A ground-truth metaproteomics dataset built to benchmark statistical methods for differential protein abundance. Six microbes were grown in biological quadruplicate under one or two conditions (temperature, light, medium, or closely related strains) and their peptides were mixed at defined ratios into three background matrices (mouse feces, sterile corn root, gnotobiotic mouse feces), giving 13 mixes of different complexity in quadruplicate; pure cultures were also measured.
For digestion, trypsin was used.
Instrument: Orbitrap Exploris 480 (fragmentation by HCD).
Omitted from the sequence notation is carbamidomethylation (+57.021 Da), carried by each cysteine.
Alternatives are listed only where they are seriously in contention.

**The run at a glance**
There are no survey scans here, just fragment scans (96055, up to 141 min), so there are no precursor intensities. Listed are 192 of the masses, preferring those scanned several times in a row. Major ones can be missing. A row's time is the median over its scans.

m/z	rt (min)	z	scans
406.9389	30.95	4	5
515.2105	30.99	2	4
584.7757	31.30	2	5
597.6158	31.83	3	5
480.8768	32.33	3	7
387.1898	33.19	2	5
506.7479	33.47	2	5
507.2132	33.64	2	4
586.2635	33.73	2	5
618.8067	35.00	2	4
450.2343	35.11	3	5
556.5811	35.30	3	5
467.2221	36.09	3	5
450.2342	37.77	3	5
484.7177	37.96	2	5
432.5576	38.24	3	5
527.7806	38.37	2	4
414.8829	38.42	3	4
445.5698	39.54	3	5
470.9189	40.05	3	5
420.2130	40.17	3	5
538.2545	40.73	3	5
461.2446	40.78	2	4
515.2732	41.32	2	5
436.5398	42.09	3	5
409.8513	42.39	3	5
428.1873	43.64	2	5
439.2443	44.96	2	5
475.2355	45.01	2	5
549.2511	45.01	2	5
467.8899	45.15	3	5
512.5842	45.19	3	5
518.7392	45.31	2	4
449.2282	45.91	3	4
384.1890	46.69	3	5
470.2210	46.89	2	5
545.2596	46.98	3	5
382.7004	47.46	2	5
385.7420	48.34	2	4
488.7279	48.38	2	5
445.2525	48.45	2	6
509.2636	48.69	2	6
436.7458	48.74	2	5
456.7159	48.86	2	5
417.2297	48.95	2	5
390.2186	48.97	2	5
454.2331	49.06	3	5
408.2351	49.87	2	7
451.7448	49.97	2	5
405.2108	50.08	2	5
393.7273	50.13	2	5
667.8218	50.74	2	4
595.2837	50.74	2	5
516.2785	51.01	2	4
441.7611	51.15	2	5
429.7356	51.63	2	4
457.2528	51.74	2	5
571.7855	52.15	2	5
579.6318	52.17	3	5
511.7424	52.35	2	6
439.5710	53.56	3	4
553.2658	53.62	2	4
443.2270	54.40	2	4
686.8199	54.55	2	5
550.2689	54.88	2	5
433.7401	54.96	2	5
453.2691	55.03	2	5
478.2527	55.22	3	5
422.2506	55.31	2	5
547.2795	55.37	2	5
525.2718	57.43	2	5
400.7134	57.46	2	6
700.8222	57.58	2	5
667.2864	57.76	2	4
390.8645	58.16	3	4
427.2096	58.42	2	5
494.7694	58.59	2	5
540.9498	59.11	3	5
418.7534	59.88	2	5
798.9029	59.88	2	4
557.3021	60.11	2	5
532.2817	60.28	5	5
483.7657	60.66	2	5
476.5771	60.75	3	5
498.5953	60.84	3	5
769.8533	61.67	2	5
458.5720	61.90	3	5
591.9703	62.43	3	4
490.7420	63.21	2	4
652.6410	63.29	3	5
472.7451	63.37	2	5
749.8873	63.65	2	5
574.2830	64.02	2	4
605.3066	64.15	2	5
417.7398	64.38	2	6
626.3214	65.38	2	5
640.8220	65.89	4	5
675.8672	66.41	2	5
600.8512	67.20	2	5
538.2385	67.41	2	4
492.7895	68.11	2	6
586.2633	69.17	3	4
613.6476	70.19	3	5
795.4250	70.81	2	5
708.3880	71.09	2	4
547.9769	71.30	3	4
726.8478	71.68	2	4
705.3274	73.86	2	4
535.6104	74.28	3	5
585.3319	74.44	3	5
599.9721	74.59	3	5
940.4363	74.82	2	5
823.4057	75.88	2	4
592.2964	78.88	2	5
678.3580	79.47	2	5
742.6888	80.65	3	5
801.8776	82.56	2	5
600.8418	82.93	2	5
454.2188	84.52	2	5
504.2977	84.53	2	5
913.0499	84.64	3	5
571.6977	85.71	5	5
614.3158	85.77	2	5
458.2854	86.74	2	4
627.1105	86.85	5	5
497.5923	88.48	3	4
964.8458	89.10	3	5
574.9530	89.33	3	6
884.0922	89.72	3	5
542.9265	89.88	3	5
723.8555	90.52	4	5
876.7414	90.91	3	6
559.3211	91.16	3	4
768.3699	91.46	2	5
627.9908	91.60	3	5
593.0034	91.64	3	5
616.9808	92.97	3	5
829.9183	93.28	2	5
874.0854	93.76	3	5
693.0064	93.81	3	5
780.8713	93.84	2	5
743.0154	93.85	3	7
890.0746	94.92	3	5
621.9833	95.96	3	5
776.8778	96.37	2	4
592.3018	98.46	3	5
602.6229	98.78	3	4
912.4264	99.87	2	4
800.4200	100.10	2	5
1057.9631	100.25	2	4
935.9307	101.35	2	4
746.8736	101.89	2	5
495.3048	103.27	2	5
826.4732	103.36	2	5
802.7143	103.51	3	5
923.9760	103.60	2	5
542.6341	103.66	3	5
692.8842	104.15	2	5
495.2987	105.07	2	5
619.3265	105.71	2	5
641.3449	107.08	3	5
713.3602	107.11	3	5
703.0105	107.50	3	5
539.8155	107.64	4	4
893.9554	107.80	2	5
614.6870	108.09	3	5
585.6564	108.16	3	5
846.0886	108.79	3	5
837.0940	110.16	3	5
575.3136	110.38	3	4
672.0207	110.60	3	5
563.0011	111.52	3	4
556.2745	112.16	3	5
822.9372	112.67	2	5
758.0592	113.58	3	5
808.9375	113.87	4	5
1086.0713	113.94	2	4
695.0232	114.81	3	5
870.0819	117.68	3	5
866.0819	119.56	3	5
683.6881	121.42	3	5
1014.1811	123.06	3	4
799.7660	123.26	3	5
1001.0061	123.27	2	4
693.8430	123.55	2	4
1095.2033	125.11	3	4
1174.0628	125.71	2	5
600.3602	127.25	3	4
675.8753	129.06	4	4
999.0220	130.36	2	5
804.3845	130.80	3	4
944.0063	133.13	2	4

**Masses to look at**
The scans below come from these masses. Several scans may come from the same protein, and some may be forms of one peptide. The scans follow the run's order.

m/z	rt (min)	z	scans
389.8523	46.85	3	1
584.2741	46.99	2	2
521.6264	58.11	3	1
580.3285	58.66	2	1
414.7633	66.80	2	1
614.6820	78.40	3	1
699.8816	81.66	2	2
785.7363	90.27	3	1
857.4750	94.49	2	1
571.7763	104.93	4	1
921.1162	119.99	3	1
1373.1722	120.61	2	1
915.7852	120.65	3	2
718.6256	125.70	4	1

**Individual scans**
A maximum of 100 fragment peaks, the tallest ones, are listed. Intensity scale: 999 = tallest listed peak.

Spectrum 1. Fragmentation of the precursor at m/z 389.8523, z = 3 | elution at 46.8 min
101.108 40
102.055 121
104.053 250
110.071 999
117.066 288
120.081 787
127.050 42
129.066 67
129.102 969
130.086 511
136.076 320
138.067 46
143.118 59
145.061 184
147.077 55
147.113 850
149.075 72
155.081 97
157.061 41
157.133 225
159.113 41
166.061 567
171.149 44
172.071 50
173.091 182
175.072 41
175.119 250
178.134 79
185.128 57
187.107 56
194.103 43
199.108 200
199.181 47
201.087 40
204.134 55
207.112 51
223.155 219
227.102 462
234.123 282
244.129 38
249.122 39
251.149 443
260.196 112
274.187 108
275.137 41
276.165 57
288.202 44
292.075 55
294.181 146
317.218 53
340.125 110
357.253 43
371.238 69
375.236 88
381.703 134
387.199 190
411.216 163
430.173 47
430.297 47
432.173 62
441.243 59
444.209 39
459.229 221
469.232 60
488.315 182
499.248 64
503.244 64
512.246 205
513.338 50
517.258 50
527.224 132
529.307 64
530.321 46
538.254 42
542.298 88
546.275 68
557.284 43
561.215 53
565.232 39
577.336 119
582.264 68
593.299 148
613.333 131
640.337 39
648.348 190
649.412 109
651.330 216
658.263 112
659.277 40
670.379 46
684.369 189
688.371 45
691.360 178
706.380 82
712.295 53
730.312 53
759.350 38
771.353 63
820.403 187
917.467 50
Matches:
1) GSSDHAATFFK (99%)
From: Aminotransferase (RL4603, Q1MAF2, Rhizobium johnstonii)
Explained peaks: imm. H at 110.07, y1-H2O at 129.10, y1 at 147.11, imm. F at 120.08, y1-NH3 at 130.09, a2 at 117.07, y9²⁺ at 512.25, y6 at 684.37, b2 at 145.06, y7²⁺ at 411.22, y2 at 294.18, y5 at 613.33, int SDH at 340.13, y4 at 542.30, y9-H2O²⁺ at 503.24, y3 at 441.24, b2-H2O at 127.05, imm. K at 101.11, int AAT at 244.13

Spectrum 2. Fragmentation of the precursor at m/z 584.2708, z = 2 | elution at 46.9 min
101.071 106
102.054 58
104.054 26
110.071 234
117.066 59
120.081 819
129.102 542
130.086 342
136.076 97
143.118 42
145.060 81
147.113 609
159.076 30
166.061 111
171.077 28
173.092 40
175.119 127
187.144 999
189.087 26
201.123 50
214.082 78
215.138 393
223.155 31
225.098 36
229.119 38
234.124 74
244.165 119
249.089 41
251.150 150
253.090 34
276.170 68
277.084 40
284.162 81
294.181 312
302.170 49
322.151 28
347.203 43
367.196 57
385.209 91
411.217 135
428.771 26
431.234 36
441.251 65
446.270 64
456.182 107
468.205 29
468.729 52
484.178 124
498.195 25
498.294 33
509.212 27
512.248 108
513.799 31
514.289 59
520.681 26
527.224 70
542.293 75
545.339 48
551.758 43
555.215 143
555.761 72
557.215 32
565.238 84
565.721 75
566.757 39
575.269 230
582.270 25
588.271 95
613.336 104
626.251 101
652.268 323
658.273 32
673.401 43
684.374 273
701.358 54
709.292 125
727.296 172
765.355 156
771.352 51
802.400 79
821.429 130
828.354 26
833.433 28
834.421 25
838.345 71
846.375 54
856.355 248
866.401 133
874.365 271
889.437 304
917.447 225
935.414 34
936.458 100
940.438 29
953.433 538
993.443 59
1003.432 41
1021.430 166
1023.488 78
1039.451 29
The same neutral mass as scan 1, at another charge and at about the same time. Shared peaks include scan 1's y1, y2, y3, y4, y5, y6, y7²⁺ and y9²⁺.
Matches:
1) GSSDHAATFFK (90%)
From: Aminotransferase (RL4603, Q1MAF2, Rhizobium johnstonii)
Explained peaks: imm. F at 120.08, y1 at 147.11, y1-H2O at 129.10, y1-NH3 at 130.09, y2 at 294.18, y6 at 684.37, b9 at 874.37, b9-H2O at 856.36, imm. H at 110.07, p-H2O²⁺ at 575.27, b8 at 727.30, b10 at 1021.43, b6 at 555.22, y7²⁺ at 411.22, y7 at 821.43, b8-H2O at 709.29, b5 at 484.18, y9²⁺ at 512.25, a5 at 456.18, y5 at 613.34, b7 at 626.25, y8 at 936.46, b2 at 145.06, y9 at 1023.49, b3-H2O at 214.08, y4 at 542.29, y10²⁺ at 555.76, y2-H2O at 276.17, y3 at 441.25, a2 at 117.07, a10 at 993.44, a9 at 846.38, y8²⁺ at 468.73, b10-H2O at 1003.43, int AT at 173.09, int DH-CO at 225.10, int DH at 253.09
Likely co-fragmented peptide: TLSTISNEM[Oxidation]R/2 at m/z 584.29, with y1 at 175.12, b2 at 215.14, b3 at 302.17, y2 at 322.15, y4 at 565.24, y5 at 652.27, y6 at 765.36, y7 at 866.40, y8 at 953.43

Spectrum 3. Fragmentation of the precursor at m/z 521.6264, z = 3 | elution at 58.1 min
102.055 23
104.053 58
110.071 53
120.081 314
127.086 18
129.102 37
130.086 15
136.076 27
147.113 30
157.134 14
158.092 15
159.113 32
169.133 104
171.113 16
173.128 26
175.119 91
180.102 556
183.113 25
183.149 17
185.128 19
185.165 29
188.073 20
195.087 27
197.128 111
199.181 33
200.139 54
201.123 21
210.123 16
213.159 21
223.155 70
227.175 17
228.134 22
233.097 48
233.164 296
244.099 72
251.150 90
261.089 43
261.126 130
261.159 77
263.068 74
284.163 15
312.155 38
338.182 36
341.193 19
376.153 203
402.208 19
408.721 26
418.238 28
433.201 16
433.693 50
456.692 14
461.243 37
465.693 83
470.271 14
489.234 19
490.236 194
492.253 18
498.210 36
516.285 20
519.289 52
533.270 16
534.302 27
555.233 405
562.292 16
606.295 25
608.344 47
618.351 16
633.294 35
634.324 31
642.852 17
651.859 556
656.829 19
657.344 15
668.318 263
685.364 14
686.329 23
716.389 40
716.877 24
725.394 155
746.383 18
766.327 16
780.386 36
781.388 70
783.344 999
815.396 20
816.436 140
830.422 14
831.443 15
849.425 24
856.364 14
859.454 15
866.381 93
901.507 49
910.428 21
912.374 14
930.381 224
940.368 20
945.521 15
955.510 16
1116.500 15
Matches:
1) LFSSARPSVVTTAAR (99%)
From: Aminotransferase (RL4603, Q1MAF2, Rhizobium johnstonii)
Explained peaks: y13²⁺ at 651.86, imm. F at 120.08, a2 at 233.16, y14²⁺ at 725.39, y1 at 175.12, b2 at 261.16, y5 at 519.29, y9 at 901.51, y12²⁺ at 608.34, y14-H2O²⁺ at 716.39, y4 at 418.24, y14-NH3²⁺ at 716.88, int RPS at 341.19, int SSAR at 402.21, y13-H2O²⁺ at 642.85, y6 at 618.35, y1-NH3 at 158.09, b9 at 945.52, int PSV at 284.16
Likely co-fragmented peptide: LM[Oxidation]DIGCYR/2 at m/z 522.24, with b2 at 261.13, y2 at 338.18, b3 at 376.15, b4 at 489.23, y3 at 498.21, y4 at 555.23, y5 at 668.32, y6 at 783.34, y7 at 930.38

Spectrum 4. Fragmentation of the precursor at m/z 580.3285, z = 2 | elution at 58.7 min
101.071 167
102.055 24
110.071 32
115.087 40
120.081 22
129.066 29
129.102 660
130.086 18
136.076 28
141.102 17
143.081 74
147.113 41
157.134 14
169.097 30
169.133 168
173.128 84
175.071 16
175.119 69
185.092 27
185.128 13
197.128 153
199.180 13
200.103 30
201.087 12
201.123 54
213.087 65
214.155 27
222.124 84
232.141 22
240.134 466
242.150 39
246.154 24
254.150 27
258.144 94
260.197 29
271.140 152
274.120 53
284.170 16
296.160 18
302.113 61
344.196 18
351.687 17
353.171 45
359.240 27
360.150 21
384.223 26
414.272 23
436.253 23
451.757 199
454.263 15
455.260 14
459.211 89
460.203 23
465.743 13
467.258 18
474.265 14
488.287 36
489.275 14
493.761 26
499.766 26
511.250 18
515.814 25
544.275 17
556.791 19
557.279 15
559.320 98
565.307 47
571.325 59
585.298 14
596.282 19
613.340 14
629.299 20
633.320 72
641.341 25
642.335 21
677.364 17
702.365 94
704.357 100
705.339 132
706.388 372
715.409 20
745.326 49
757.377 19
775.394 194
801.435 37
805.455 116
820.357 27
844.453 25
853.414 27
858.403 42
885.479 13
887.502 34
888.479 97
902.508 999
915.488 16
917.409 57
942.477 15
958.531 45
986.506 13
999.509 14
Matches:
1) EKPVFAEIAR (99%)
From: Aminotransferase (RL4603, Q1MAF2, Rhizobium johnstonii)
Explained peaks: y8 at 902.51, b2-H2O at 240.13, y6 at 706.39, y8²⁺ at 451.76, y7 at 805.46, y5 at 559.32, b2 at 258.14, y1 at 175.12, p-H2O²⁺ at 571.33, y4 at 488.29, y3 at 359.24, y2 at 246.15, a1 at 102.06, b4-H2O at 436.25, imm. F at 120.08, int PVF at 344.20, int PVFAE at 544.28, b4 at 454.26, y8-NH3 at 885.48

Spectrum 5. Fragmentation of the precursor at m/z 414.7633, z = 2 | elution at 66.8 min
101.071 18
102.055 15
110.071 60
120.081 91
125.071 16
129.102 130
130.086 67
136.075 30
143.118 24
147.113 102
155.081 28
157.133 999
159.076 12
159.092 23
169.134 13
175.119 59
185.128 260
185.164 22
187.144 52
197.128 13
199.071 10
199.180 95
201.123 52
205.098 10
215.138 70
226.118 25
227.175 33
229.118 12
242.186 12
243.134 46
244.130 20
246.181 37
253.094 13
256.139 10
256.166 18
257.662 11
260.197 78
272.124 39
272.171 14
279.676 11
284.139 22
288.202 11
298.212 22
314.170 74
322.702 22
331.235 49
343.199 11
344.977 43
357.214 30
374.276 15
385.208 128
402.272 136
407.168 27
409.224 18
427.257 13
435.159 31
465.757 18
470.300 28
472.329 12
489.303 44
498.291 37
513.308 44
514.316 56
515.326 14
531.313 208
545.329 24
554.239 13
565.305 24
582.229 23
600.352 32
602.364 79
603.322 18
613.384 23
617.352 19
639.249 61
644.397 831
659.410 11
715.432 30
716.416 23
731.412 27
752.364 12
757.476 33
Matches:
1) AILEAALK (50%)
2) IALEAALK (35%)
Explained peaks (best match): a2 at 157.13, y6 at 644.40, b2 at 185.13, y5 at 531.31, y4 at 402.27, y1-H2O at 129.10, int LEAA at 385.21, y1 at 147.11, int IL-CO at 199.18, y2 at 260.20, int LEA at 314.17, int LE-CO at 215.14, y1-NH3 at 130.09, y3 at 331.24, int LE at 243.13, y5-H2O at 513.31, int EAA at 272.12, b5 at 498.29, y7 at 757.48, int IL at 227.18, a5 at 470.30, b3 at 298.21, y6²⁺ at 322.70, int AAL at 256.17, imm. E at 102.06, b4 at 427.26, y2-H2O at 242.19

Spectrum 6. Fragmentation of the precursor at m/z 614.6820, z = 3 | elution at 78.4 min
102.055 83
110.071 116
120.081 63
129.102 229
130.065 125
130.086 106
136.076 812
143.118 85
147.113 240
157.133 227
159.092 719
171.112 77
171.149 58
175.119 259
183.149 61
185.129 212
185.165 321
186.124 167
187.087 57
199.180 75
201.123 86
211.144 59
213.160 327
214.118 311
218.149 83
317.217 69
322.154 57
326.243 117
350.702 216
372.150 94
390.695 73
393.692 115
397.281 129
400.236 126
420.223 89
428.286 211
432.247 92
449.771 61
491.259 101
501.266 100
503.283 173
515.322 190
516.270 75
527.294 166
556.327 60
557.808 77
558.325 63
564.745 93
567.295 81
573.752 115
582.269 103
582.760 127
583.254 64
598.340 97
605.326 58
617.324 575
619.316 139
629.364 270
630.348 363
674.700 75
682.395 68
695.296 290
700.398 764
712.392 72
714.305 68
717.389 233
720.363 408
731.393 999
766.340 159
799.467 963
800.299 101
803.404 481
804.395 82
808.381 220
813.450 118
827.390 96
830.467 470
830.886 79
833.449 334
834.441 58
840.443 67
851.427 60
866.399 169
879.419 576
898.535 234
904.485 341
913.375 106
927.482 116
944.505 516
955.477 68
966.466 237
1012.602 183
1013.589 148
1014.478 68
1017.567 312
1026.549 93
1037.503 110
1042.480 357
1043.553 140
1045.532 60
Matches:
1) KGGATTIAVVNVTDSPLAK (99%)
From: Aminotransferase (RL4603, Q1MAF2, Rhizobium johnstonii)
Explained peaks: y7 at 731.39, b9 at 799.47, b8 at 700.40, y9 at 944.51, y8 at 830.47, y6 at 630.35, b7 at 629.36, y1 at 147.11, b10 at 898.54, y1-H2O at 129.10, b8²⁺ at 350.70, y4 at 428.29, y5 at 515.32, b2 at 186.12, b9²⁺ at 400.24, y9-NH3 at 927.48, y1-NH3 at 130.09, b13-NH3²⁺ at 598.34, y10-NH3 at 1026.55, y2-NH3 at 201.12, y2 at 218.15, b8-H2O at 682.40, b10²⁺ at 449.77, b12²⁺ at 556.33
Likely co-fragmented peptide: LAEEHDLAYWNADAVK/3 at m/z 615.63, with b2 at 185.13, y3 at 317.22, y4 at 432.25, y5 at 503.28, y6 at 617.32, b6 at 695.30, y7 at 803.40, b7 at 808.38, b8 at 879.42, y8 at 966.47, y9 at 1037.50, b9 at 1042.48

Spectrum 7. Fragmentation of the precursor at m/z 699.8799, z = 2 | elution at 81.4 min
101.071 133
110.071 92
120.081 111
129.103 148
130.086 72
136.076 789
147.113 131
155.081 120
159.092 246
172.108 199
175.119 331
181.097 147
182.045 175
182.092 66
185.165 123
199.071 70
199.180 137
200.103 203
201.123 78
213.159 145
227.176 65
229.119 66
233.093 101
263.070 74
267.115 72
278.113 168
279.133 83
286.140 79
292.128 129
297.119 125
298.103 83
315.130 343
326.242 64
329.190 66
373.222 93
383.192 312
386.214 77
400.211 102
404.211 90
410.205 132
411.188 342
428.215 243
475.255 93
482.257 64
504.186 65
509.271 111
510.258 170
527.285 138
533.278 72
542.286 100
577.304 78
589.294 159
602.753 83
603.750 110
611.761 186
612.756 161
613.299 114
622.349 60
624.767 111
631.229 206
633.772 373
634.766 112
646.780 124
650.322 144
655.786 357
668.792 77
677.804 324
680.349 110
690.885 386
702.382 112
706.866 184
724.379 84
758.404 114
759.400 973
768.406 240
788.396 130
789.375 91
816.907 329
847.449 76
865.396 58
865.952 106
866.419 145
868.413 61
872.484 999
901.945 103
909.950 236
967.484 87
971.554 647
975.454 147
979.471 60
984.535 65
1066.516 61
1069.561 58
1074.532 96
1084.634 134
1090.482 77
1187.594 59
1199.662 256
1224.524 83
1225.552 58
Matches:
1) QADIVLGLNAGAEK (99%)
From: Aminotransferase (RL4603, Q1MAF2, Rhizobium johnstonii)
Explained peaks: y9 at 872.48, y8 at 759.40, y10 at 971.55, p-H2O²⁺ at 690.89, b3 at 315.13, b4-NH3 at 411.19, y12 at 1199.66, b4 at 428.22, b2 at 200.10, a2 at 172.11, b5-NH3 at 510.26, y6 at 589.29, y1-H2O at 129.10, b5 at 527.29, y11 at 1084.63, a1 at 101.07, b4-H2O at 410.21, y1 at 147.11, b3-H2O at 297.12, y7 at 702.38, b5-H2O at 509.27, y5 at 475.26, y4 at 404.21, b3-NH3 at 298.10, y1-NH3 at 130.09, b2-H2O at 182.09, int IVL at 326.24, b6-H2O at 622.35

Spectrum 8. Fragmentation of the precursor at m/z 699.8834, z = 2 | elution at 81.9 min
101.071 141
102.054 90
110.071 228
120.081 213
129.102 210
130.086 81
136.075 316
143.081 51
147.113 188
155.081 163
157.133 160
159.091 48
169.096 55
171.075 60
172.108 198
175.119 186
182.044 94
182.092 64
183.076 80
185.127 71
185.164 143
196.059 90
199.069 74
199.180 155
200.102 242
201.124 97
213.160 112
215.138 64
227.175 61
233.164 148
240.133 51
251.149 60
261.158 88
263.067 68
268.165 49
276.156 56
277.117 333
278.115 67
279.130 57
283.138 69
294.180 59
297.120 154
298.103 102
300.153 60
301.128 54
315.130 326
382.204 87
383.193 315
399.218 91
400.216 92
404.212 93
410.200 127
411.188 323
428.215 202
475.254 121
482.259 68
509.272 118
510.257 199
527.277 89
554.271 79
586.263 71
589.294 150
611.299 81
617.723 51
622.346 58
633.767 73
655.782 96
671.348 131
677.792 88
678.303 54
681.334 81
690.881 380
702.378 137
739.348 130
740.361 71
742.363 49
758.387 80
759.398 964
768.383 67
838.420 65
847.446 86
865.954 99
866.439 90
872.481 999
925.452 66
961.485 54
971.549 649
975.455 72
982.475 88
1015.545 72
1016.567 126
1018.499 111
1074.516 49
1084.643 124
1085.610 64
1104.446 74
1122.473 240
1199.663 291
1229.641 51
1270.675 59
The same precursor as scan 7 and at about the same time. Recurring here: scan 7's y5, y6, y7, y8, y9, y10, y11 and y12.
Matches:
1) QADIVLGLNAGAEK (99%)
From: Aminotransferase (RL4603, Q1MAF2, Rhizobium johnstonii)
Explained peaks: y9 at 872.48, y8 at 759.40, y10 at 971.55, p-H2O²⁺ at 690.88, b3 at 315.13, b4-NH3 at 411.19, y12 at 1199.66, b2 at 200.10, y1-H2O at 129.10, b4 at 428.22, b5-NH3 at 510.26, a2 at 172.11, y1 at 147.11, b3-H2O at 297.12, y6 at 589.29, int IV-CO at 185.16, a1 at 101.07, y7 at 702.38, b4-H2O at 410.20, y11 at 1084.64, y5 at 475.25, b5-H2O at 509.27, int IV at 213.16, b3-NH3 at 298.10, y4 at 404.21, a4 at 400.22, imm. E at 102.05, b5 at 527.28, y1-NH3 at 130.09, b2-NH3 at 183.08, b2-H2O at 182.09, int ADI at 300.15, y2 at 276.16

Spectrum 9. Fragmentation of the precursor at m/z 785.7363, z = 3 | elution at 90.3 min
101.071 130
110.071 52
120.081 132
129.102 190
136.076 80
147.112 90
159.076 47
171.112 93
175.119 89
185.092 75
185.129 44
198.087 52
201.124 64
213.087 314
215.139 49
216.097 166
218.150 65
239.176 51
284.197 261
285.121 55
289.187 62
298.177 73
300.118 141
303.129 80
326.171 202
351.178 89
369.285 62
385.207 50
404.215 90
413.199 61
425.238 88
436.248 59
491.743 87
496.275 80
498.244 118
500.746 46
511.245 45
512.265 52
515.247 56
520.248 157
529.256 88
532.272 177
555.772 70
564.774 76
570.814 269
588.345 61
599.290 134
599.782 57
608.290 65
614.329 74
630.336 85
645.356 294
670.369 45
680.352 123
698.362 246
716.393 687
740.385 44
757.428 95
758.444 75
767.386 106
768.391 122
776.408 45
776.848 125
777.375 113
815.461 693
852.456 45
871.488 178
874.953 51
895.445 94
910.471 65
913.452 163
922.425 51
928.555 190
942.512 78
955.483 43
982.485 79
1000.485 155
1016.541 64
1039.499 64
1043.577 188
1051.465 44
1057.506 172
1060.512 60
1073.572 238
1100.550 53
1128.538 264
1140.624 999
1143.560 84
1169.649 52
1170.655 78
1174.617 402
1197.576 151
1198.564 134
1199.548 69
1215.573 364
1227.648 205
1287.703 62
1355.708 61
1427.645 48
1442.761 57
Matches:
1) GGVHFTVSQSGASPDIVALQDAAK (99%)
From: Aminotransferase (RL4603, Q1MAF2, Rhizobium johnstonii)
Explained peaks: y11 at 1140.62, y8 at 815.46, y7 at 716.39, b13 at 1215.57, int PD at 213.09, y6 at 645.36, y11²⁺ at 570.81, b12 at 1128.54, b7 at 698.36, y12 at 1227.65, int PDI at 326.17, y9 at 928.56, y1-H2O at 129.10, y10 at 1043.58, y5 at 532.27, b11 at 1057.51, int SQ at 216.10, b9 at 913.45, b11-H2O²⁺ at 520.25, b10 at 1000.49, b13-H2O at 1197.58, int SPD at 300.12, b6 at 599.29, imm. F at 120.08, imm. Q at 101.07, b7-H2O at 680.35, b5 at 498.24, b8-H2O at 767.39, b9-H2O at 895.45, y4 at 404.22, y1 at 147.11, b4 at 351.18, int PDIV at 425.24, b11²⁺ at 529.26, b10-H2O²⁺ at 491.74, int SQS at 303.13, int PDIVA at 496.28, b12²⁺ at 564.77, int SP at 185.09, y12²⁺ at 614.33, b12-H2O²⁺ at 555.77, b13²⁺ at 608.29, y2 at 218.15, b11-H2O at 1039.50, y2-NH3 at 201.12, y3 at 289.19, y14 at 1355.71, b22-H2O²⁺ at 1060.51, y15 at 1442.76, b13-NH3²⁺ at 599.78, y5-NH3 at 515.25, int SQS-H2O at 285.12, a12 at 1100.55, int SQ-H2O at 198.09, imm. H at 110.07, b15 at 1427.65, int AS at 159.08, b10²⁺ at 500.75, a7 at 670.37, int AL at 185.13
Likely co-fragmented peptide: VALITGGNSGIGLATAR/2 at m/z 785.95, with b2 at 171.11, y1 at 175.12, b3 at 284.20, y6 at 588.35, y11 at 1016.54, y12 at 1073.57, y13 at 1174.62, y14 at 1287.70

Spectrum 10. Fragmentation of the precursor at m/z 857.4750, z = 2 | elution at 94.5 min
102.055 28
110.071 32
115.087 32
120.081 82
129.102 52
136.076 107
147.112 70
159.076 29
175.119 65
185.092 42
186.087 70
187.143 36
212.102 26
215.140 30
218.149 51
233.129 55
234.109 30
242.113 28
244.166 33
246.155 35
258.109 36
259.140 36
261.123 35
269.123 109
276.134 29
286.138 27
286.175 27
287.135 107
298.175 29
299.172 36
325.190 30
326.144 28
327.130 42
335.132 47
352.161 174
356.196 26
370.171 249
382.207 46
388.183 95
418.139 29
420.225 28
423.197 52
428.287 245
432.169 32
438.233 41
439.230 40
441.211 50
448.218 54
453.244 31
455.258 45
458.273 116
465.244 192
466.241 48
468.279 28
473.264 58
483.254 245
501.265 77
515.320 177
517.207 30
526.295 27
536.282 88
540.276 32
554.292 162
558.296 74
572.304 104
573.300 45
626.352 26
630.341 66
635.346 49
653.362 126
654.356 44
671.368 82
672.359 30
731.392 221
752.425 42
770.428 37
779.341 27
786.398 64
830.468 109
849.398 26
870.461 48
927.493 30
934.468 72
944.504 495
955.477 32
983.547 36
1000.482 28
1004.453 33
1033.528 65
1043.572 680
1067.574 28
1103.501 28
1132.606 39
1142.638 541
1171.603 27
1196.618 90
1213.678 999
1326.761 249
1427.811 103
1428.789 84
Relative to scan 6, this peptide measures about 128.09 Da lighter. Shared peaks include that scan's y1, y2, y4, y5, y6, y7, y8 and y9. Moved by the same mass: that scan's b7 to 501.27 (b6 here), b8 to 572.30 (b7 here), b9 to 671.37 (b8 here).
Matches:
1) GGATTIAVVNVTDSPLAK (99%)
From: Aminotransferase (RL4603, Q1MAF2, Rhizobium johnstonii)
Explained peaks: y12 at 1213.68, y10 at 1043.57, y11 at 1142.64, y9 at 944.50, b5-H2O at 370.17, y13 at 1326.76, y4 at 428.29, b6-H2O at 483.25, y7 at 731.39, y5 at 515.32, b7-H2O at 554.29, b8-H2O at 653.36, b4-H2O at 269.12, y8 at 830.47, b4 at 287.14, b7 at 572.30, y14 at 1427.81, b5 at 388.18, b8 at 671.37, b6 at 501.27, y1 at 147.11, b3 at 186.09, y6 at 630.34, y1-H2O at 129.10, y2 at 218.15, int SP at 185.09, b9-H2O at 752.43, int TI-CO at 187.14, b11 at 983.55, a4 at 259.14, int TI at 215.14, int SPL at 298.18, b12-NH3 at 1067.57, int TIA at 286.18

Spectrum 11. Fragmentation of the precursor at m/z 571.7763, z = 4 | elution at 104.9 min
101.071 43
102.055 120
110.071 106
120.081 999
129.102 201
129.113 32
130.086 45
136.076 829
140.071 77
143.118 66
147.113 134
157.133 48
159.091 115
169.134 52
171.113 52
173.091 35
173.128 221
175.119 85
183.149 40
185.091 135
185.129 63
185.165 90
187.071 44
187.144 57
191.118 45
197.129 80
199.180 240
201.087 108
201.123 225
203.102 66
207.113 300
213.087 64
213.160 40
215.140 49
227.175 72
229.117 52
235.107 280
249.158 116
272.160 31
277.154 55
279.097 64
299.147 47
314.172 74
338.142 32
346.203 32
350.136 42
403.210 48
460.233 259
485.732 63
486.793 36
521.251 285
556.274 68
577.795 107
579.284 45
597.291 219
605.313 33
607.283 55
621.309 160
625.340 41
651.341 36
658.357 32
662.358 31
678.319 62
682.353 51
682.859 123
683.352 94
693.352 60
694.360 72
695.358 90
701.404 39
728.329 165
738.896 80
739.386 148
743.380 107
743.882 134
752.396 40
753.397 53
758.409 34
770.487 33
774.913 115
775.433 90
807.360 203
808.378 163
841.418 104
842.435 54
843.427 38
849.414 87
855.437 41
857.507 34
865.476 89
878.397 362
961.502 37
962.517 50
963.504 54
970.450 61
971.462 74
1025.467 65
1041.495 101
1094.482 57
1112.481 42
Matches:
1) ETSGLHAEAFSLAELMHGPMR (99%)
From: Aminotransferase (RL4603, Q1MAF2, Rhizobium johnstonii)
Explained peaks: imm. F at 120.08, b9-H2O at 878.40, y9²⁺ at 521.25, y4 at 460.23, y5 at 597.29, b8-H2O at 807.36, y6 at 728.33, y11²⁺ at 621.31, a1 at 102.06, y10²⁺ at 577.80, imm. H at 110.07, y7 at 841.42, y9 at 1041.50, y1 at 175.12, int LAE at 314.17, y8+i at 971.46, a2 at 203.10, b10-H2O at 1025.47, b2-H2O at 213.09, y8²⁺ at 485.73, b7-H2O at 678.32, y8 at 970.45, b6-H2O at 607.28, y3 at 403.21, y5²⁺ at 299.15, imm. R at 129.11, int SLA at 272.16

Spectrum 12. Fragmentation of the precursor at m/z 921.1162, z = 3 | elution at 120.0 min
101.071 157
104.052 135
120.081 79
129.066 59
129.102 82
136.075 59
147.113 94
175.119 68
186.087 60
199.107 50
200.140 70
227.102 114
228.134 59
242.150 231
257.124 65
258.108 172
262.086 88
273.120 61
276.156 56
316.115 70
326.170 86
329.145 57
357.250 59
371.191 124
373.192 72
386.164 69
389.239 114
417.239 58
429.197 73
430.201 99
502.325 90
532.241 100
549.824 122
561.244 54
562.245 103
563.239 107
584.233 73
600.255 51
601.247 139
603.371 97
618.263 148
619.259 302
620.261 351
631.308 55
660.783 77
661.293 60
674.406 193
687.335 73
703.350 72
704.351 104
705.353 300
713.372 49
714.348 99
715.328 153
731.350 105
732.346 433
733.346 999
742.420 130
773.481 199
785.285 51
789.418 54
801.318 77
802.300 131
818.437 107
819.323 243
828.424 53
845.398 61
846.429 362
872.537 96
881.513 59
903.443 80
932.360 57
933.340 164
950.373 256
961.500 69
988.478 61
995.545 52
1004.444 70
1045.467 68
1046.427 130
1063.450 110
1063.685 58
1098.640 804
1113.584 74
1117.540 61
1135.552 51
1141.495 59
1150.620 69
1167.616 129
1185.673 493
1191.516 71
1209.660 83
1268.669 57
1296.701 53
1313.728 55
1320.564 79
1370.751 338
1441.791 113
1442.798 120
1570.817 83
Matches:
1) M[Oxidation]NDNQSLMLQEAGQSPEVVATLLEK (99%)
From: Aminotransferase (RL4603, Q1MAF2, Rhizobium johnstonii)
Explained peaks: y10 at 1098.64, y11 at 1185.67, y13 at 1370.75, b8 at 950.37, b7 at 819.32, y7 at 773.48, y6 at 674.41, int EAG at 258.11, b8-NH3 at 933.34, imm. Q at 101.07, imm. M at 104.05, b7-NH3 at 802.30, b9-NH3 at 1046.43, int LQE at 371.19, y10²⁺ at 549.82, y14+i at 1442.80, y3 at 389.24, y14 at 1441.79, b9 at 1063.45, y5 at 603.37, y8 at 872.54, y1 at 147.11, y4 at 502.33, b2 at 262.09, int PEV at 326.17, y15 at 1570.82, y1-H2O at 129.10, b11 at 1320.56, b7-H2O at 801.32, int MLQ at 373.19, b10 at 1191.52, int QEAG at 386.16, int AGQ at 257.12, int GQS at 273.12, int QEA at 329.15, b8-H2O at 932.36, y2 at 276.16, y12 at 1313.73, y12-NH3 at 1296.70

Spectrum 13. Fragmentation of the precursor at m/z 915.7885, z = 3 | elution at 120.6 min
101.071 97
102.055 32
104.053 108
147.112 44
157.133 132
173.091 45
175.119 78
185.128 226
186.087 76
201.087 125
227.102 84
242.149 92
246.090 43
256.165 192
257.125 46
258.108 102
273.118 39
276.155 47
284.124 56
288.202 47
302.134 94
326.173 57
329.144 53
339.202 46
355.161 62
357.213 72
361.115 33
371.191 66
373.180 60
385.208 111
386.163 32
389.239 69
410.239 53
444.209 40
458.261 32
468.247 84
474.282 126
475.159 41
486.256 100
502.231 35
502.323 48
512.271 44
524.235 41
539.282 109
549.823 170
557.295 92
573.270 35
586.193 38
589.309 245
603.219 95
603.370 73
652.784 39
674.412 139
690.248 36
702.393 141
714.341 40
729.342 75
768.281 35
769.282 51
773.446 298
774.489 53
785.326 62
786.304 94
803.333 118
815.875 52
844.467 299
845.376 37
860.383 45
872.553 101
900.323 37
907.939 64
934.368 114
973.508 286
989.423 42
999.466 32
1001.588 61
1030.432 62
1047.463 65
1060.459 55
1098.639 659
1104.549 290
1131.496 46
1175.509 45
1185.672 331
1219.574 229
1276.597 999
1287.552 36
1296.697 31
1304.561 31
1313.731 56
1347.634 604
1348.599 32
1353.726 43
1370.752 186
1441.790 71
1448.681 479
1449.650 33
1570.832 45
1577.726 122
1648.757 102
Compared with scan 12, the neutral mass is about 15.98 Da lighter. Recurring here: that scan's y6, y10, y10²⁺, y11, y12, y13, y14 and y15. Moved by the same mass: scan 12's b7 to 803.33, b8 to 934.37, b9 to 1047.46, b10 to 1175.51, b11 to 1304.56.
Matches:
1) MNDNQSLMLQEAGQSPEVVATLLEK (99%)
From: Aminotransferase (RL4603, Q1MAF2, Rhizobium johnstonii)
Explained peaks: y10 at 1098.64, y11 at 1185.67, y13 at 1370.75, y10²⁺ at 549.82, y6 at 674.41, b7 at 803.33, b8 at 934.37, imm. M at 104.05, int EAG at 258.11, imm. Q at 101.07, b5 at 603.22, b7-NH3 at 786.30, y5 at 603.37, y14 at 1441.79, y3 at 389.24, int LQE at 371.19, b9 at 1047.46, b9-NH3 at 1030.43, b7-H2O at 785.33, y9 at 1001.59, int PEV at 326.17, y12 at 1313.73, int QEA at 329.14, y4 at 502.32, y2 at 276.16, int AGQ at 257.13, y15 at 1570.83, b10 at 1175.51, y1 at 147.11, b2 at 246.09, y13-NH3 at 1353.73, b4 at 475.16, int GQS at 273.12, b5-NH3 at 586.19, b6 at 690.25, int MLQE at 502.23, b3 at 361.12, imm. E at 102.06, y12-NH3 at 1296.70, b11 at 1304.56

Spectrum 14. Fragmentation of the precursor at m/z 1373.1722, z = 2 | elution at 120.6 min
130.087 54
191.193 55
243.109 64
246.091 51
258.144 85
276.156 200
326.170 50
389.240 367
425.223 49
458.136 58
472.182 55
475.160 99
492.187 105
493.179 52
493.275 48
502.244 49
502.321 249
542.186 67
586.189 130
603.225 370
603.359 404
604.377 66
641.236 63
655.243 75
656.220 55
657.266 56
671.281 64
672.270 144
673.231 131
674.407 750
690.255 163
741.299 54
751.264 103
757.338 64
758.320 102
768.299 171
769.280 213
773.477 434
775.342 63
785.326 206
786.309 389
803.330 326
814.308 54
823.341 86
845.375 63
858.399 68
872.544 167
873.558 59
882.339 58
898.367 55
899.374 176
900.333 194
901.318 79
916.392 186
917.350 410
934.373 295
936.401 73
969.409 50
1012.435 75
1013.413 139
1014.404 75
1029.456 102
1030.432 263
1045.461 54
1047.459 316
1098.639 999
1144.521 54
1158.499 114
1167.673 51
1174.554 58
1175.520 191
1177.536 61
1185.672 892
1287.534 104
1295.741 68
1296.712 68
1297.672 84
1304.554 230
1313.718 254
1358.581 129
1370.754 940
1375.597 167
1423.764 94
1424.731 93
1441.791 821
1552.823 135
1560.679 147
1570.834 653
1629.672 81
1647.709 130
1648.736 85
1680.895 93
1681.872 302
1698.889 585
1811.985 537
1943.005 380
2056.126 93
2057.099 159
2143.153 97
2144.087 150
Same neutral mass as scan 13, in a different charge state and at about the same time. Recurring here: scan 13's y4, y6, y10, y11, y12, y13, y14 and y15.
Matches:
1) MNDNQSLMLQEAGQSPEVVATLLEK (99%)
From: Aminotransferase (RL4603, Q1MAF2, Rhizobium johnstonii)
Explained peaks: y10 at 1098.64, y13 at 1370.75, y11 at 1185.67, y14 at 1441.79, y6 at 674.41, y15 at 1570.83, y16 at 1698.89, y17 at 1811.99, y7 at 773.48, b8-NH3 at 917.35, b7-NH3 at 786.31, y18 at 1943.01, b5 at 603.23, y3 at 389.24, b7 at 803.33, b9 at 1047.46, y16-NH3 at 1681.87, b8 at 934.37, b9-NH3 at 1030.43, y12 at 1313.72, y4 at 502.32, b11 at 1304.55, b7-H2O at 785.33, y2 at 276.16, b10 at 1175.52, y8 at 872.54, b12 at 1375.60, b6 at 690.26, b14 at 1560.68, y15-H2O at 1552.82, b6-NH3 at 673.23, b5-NH3 at 586.19, b15 at 1647.71, b12-NH3 at 1358.58, b10-NH3 at 1158.50, b11-NH3 at 1287.53, b9-H2O at 1029.46, b4 at 475.16, y20 at 2143.15, y14-H2O at 1423.76, y16-H2O at 1680.90, y2-H2O at 258.14, y12-NH3 at 1296.71, int NQ at 243.11, a7 at 775.34, b4-NH3 at 458.14, int NDNQ at 472.18, y1-NH3 at 130.09, y11-H2O at 1167.67, b2 at 246.09, int PEV at 326.17

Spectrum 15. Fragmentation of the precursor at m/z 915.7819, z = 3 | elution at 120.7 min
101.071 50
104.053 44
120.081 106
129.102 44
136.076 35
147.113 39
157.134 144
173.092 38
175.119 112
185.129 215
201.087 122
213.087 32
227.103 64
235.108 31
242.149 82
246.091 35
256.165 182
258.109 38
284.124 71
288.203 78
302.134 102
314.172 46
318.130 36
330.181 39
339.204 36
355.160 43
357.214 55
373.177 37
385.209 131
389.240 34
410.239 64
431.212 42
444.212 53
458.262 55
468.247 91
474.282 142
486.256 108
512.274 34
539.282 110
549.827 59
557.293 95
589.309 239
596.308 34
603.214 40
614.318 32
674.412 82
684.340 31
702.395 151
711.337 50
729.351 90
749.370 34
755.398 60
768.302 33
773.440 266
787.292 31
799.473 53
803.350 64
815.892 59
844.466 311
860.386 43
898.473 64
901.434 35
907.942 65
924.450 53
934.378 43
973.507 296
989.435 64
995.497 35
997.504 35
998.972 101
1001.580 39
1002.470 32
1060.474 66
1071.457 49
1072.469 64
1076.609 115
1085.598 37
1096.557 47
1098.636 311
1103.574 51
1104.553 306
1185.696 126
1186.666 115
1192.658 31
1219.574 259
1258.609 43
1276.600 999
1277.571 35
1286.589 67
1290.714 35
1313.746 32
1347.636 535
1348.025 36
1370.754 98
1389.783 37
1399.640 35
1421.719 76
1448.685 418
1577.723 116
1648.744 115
Same neutral mass as scan 14, in a different charge state and at about the same time. Recurring here: that scan's b5, b8, y3, y6, y10, y11, y12 and y13.
Matches:
1) MNDNQSLMLQEAGQSPEVVATLLEK (90%)
From: Aminotransferase (RL4603, Q1MAF2, Rhizobium johnstonii)
Explained peaks: y10 at 1098.64, y11 at 1185.70, y13 at 1370.75, y6 at 674.41, b7 at 803.35, y10²⁺ at 549.83, imm. Q at 101.07, imm. M at 104.05, y1-H2O at 129.10, b8 at 934.38, b5 at 603.21, y9 at 1001.58, y1 at 147.11, b2 at 246.09, y3 at 389.24, y12 at 1313.75

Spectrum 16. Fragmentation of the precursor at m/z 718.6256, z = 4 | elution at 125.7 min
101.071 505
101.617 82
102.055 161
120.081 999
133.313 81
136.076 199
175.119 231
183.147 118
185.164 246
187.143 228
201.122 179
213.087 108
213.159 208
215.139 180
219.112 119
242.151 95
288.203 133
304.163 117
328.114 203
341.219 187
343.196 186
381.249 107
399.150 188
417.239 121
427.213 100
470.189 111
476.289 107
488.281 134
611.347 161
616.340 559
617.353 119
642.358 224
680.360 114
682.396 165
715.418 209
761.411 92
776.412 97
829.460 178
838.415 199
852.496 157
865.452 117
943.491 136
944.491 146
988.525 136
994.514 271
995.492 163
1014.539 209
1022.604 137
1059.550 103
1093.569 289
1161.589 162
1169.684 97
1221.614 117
Matches:
1) LVQPGFPIVAFAPDDAAFANNVQALER picked at isotope +1 (99%)
From: Aminotransferase (RL4603, Q1MAF2, Rhizobium johnstonii)
Explained peaks: imm. F at 120.08, y5 at 616.34, imm. Q at 101.07, a2 at 185.16, y1 at 175.12, b6 at 642.36, y9 at 1014.54, y6 at 715.42, b2 at 213.16, int PDD at 328.11, int APDD at 399.15, b3 at 341.22, y7 at 829.46, y10 at 1161.59, imm. E at 102.06, b8 at 852.50, y8+i at 944.49, b10 at 1022.60, y8 at 943.49, y4 at 488.28, y3 at 417.24, int AF at 219.11, y2 at 304.16, int PDDAA at 470.19, int PD at 213.09, int PIVA at 381.25, b11 at 1169.68

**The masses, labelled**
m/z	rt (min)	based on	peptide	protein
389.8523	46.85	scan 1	GSSDHAATFFK	Aminotransferase (Q1MAF2)
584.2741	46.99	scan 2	GSSDHAATFFK	Aminotransferase (Q1MAF2)
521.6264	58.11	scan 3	LFSSARPSVVTTAAR	Aminotransferase (Q1MAF2)
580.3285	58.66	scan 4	EKPVFAEIAR	Aminotransferase (Q1MAF2)
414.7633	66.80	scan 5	AILEAALK (uncertain)	-
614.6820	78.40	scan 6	KGGATTIAVVNVTDSPLAK	Aminotransferase (Q1MAF2)
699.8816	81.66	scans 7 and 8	QADIVLGLNAGAEK	Aminotransferase (Q1MAF2)
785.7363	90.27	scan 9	GGVHFTVSQSGASPDIVALQDAAK	Aminotransferase (Q1MAF2)
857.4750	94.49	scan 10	GGATTIAVVNVTDSPLAK	Aminotransferase (Q1MAF2)
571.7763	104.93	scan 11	ETSGLHAEAFSLAELMHGPMR	Aminotransferase (Q1MAF2)
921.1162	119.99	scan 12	M[Oxidation]NDNQSLMLQEAGQSPEVVATLLEK	Aminotransferase (Q1MAF2)
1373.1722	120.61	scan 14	MNDNQSLMLQEAGQSPEVVATLLEK	Aminotransferase (Q1MAF2)
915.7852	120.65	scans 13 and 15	MNDNQSLMLQEAGQSPEVVATLLEK	Aminotransferase (Q1MAF2)
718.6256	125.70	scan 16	LVQPGFPIVAFAPDDAAFANNVQALER picked at isotope +1	Aminotransferase (Q1MAF2)

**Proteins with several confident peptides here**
- Scans 1, 2, 3, 4, 6, 7, 8, 9, 10, 11, 12, 13, 14, 15 and 16: 10 peptides of Aminotransferase (RL4603, Q1MAF2, Rhizobium johnstonii). These scans cover residues 1-61, 91-147 and 228-275 of its 343 residues.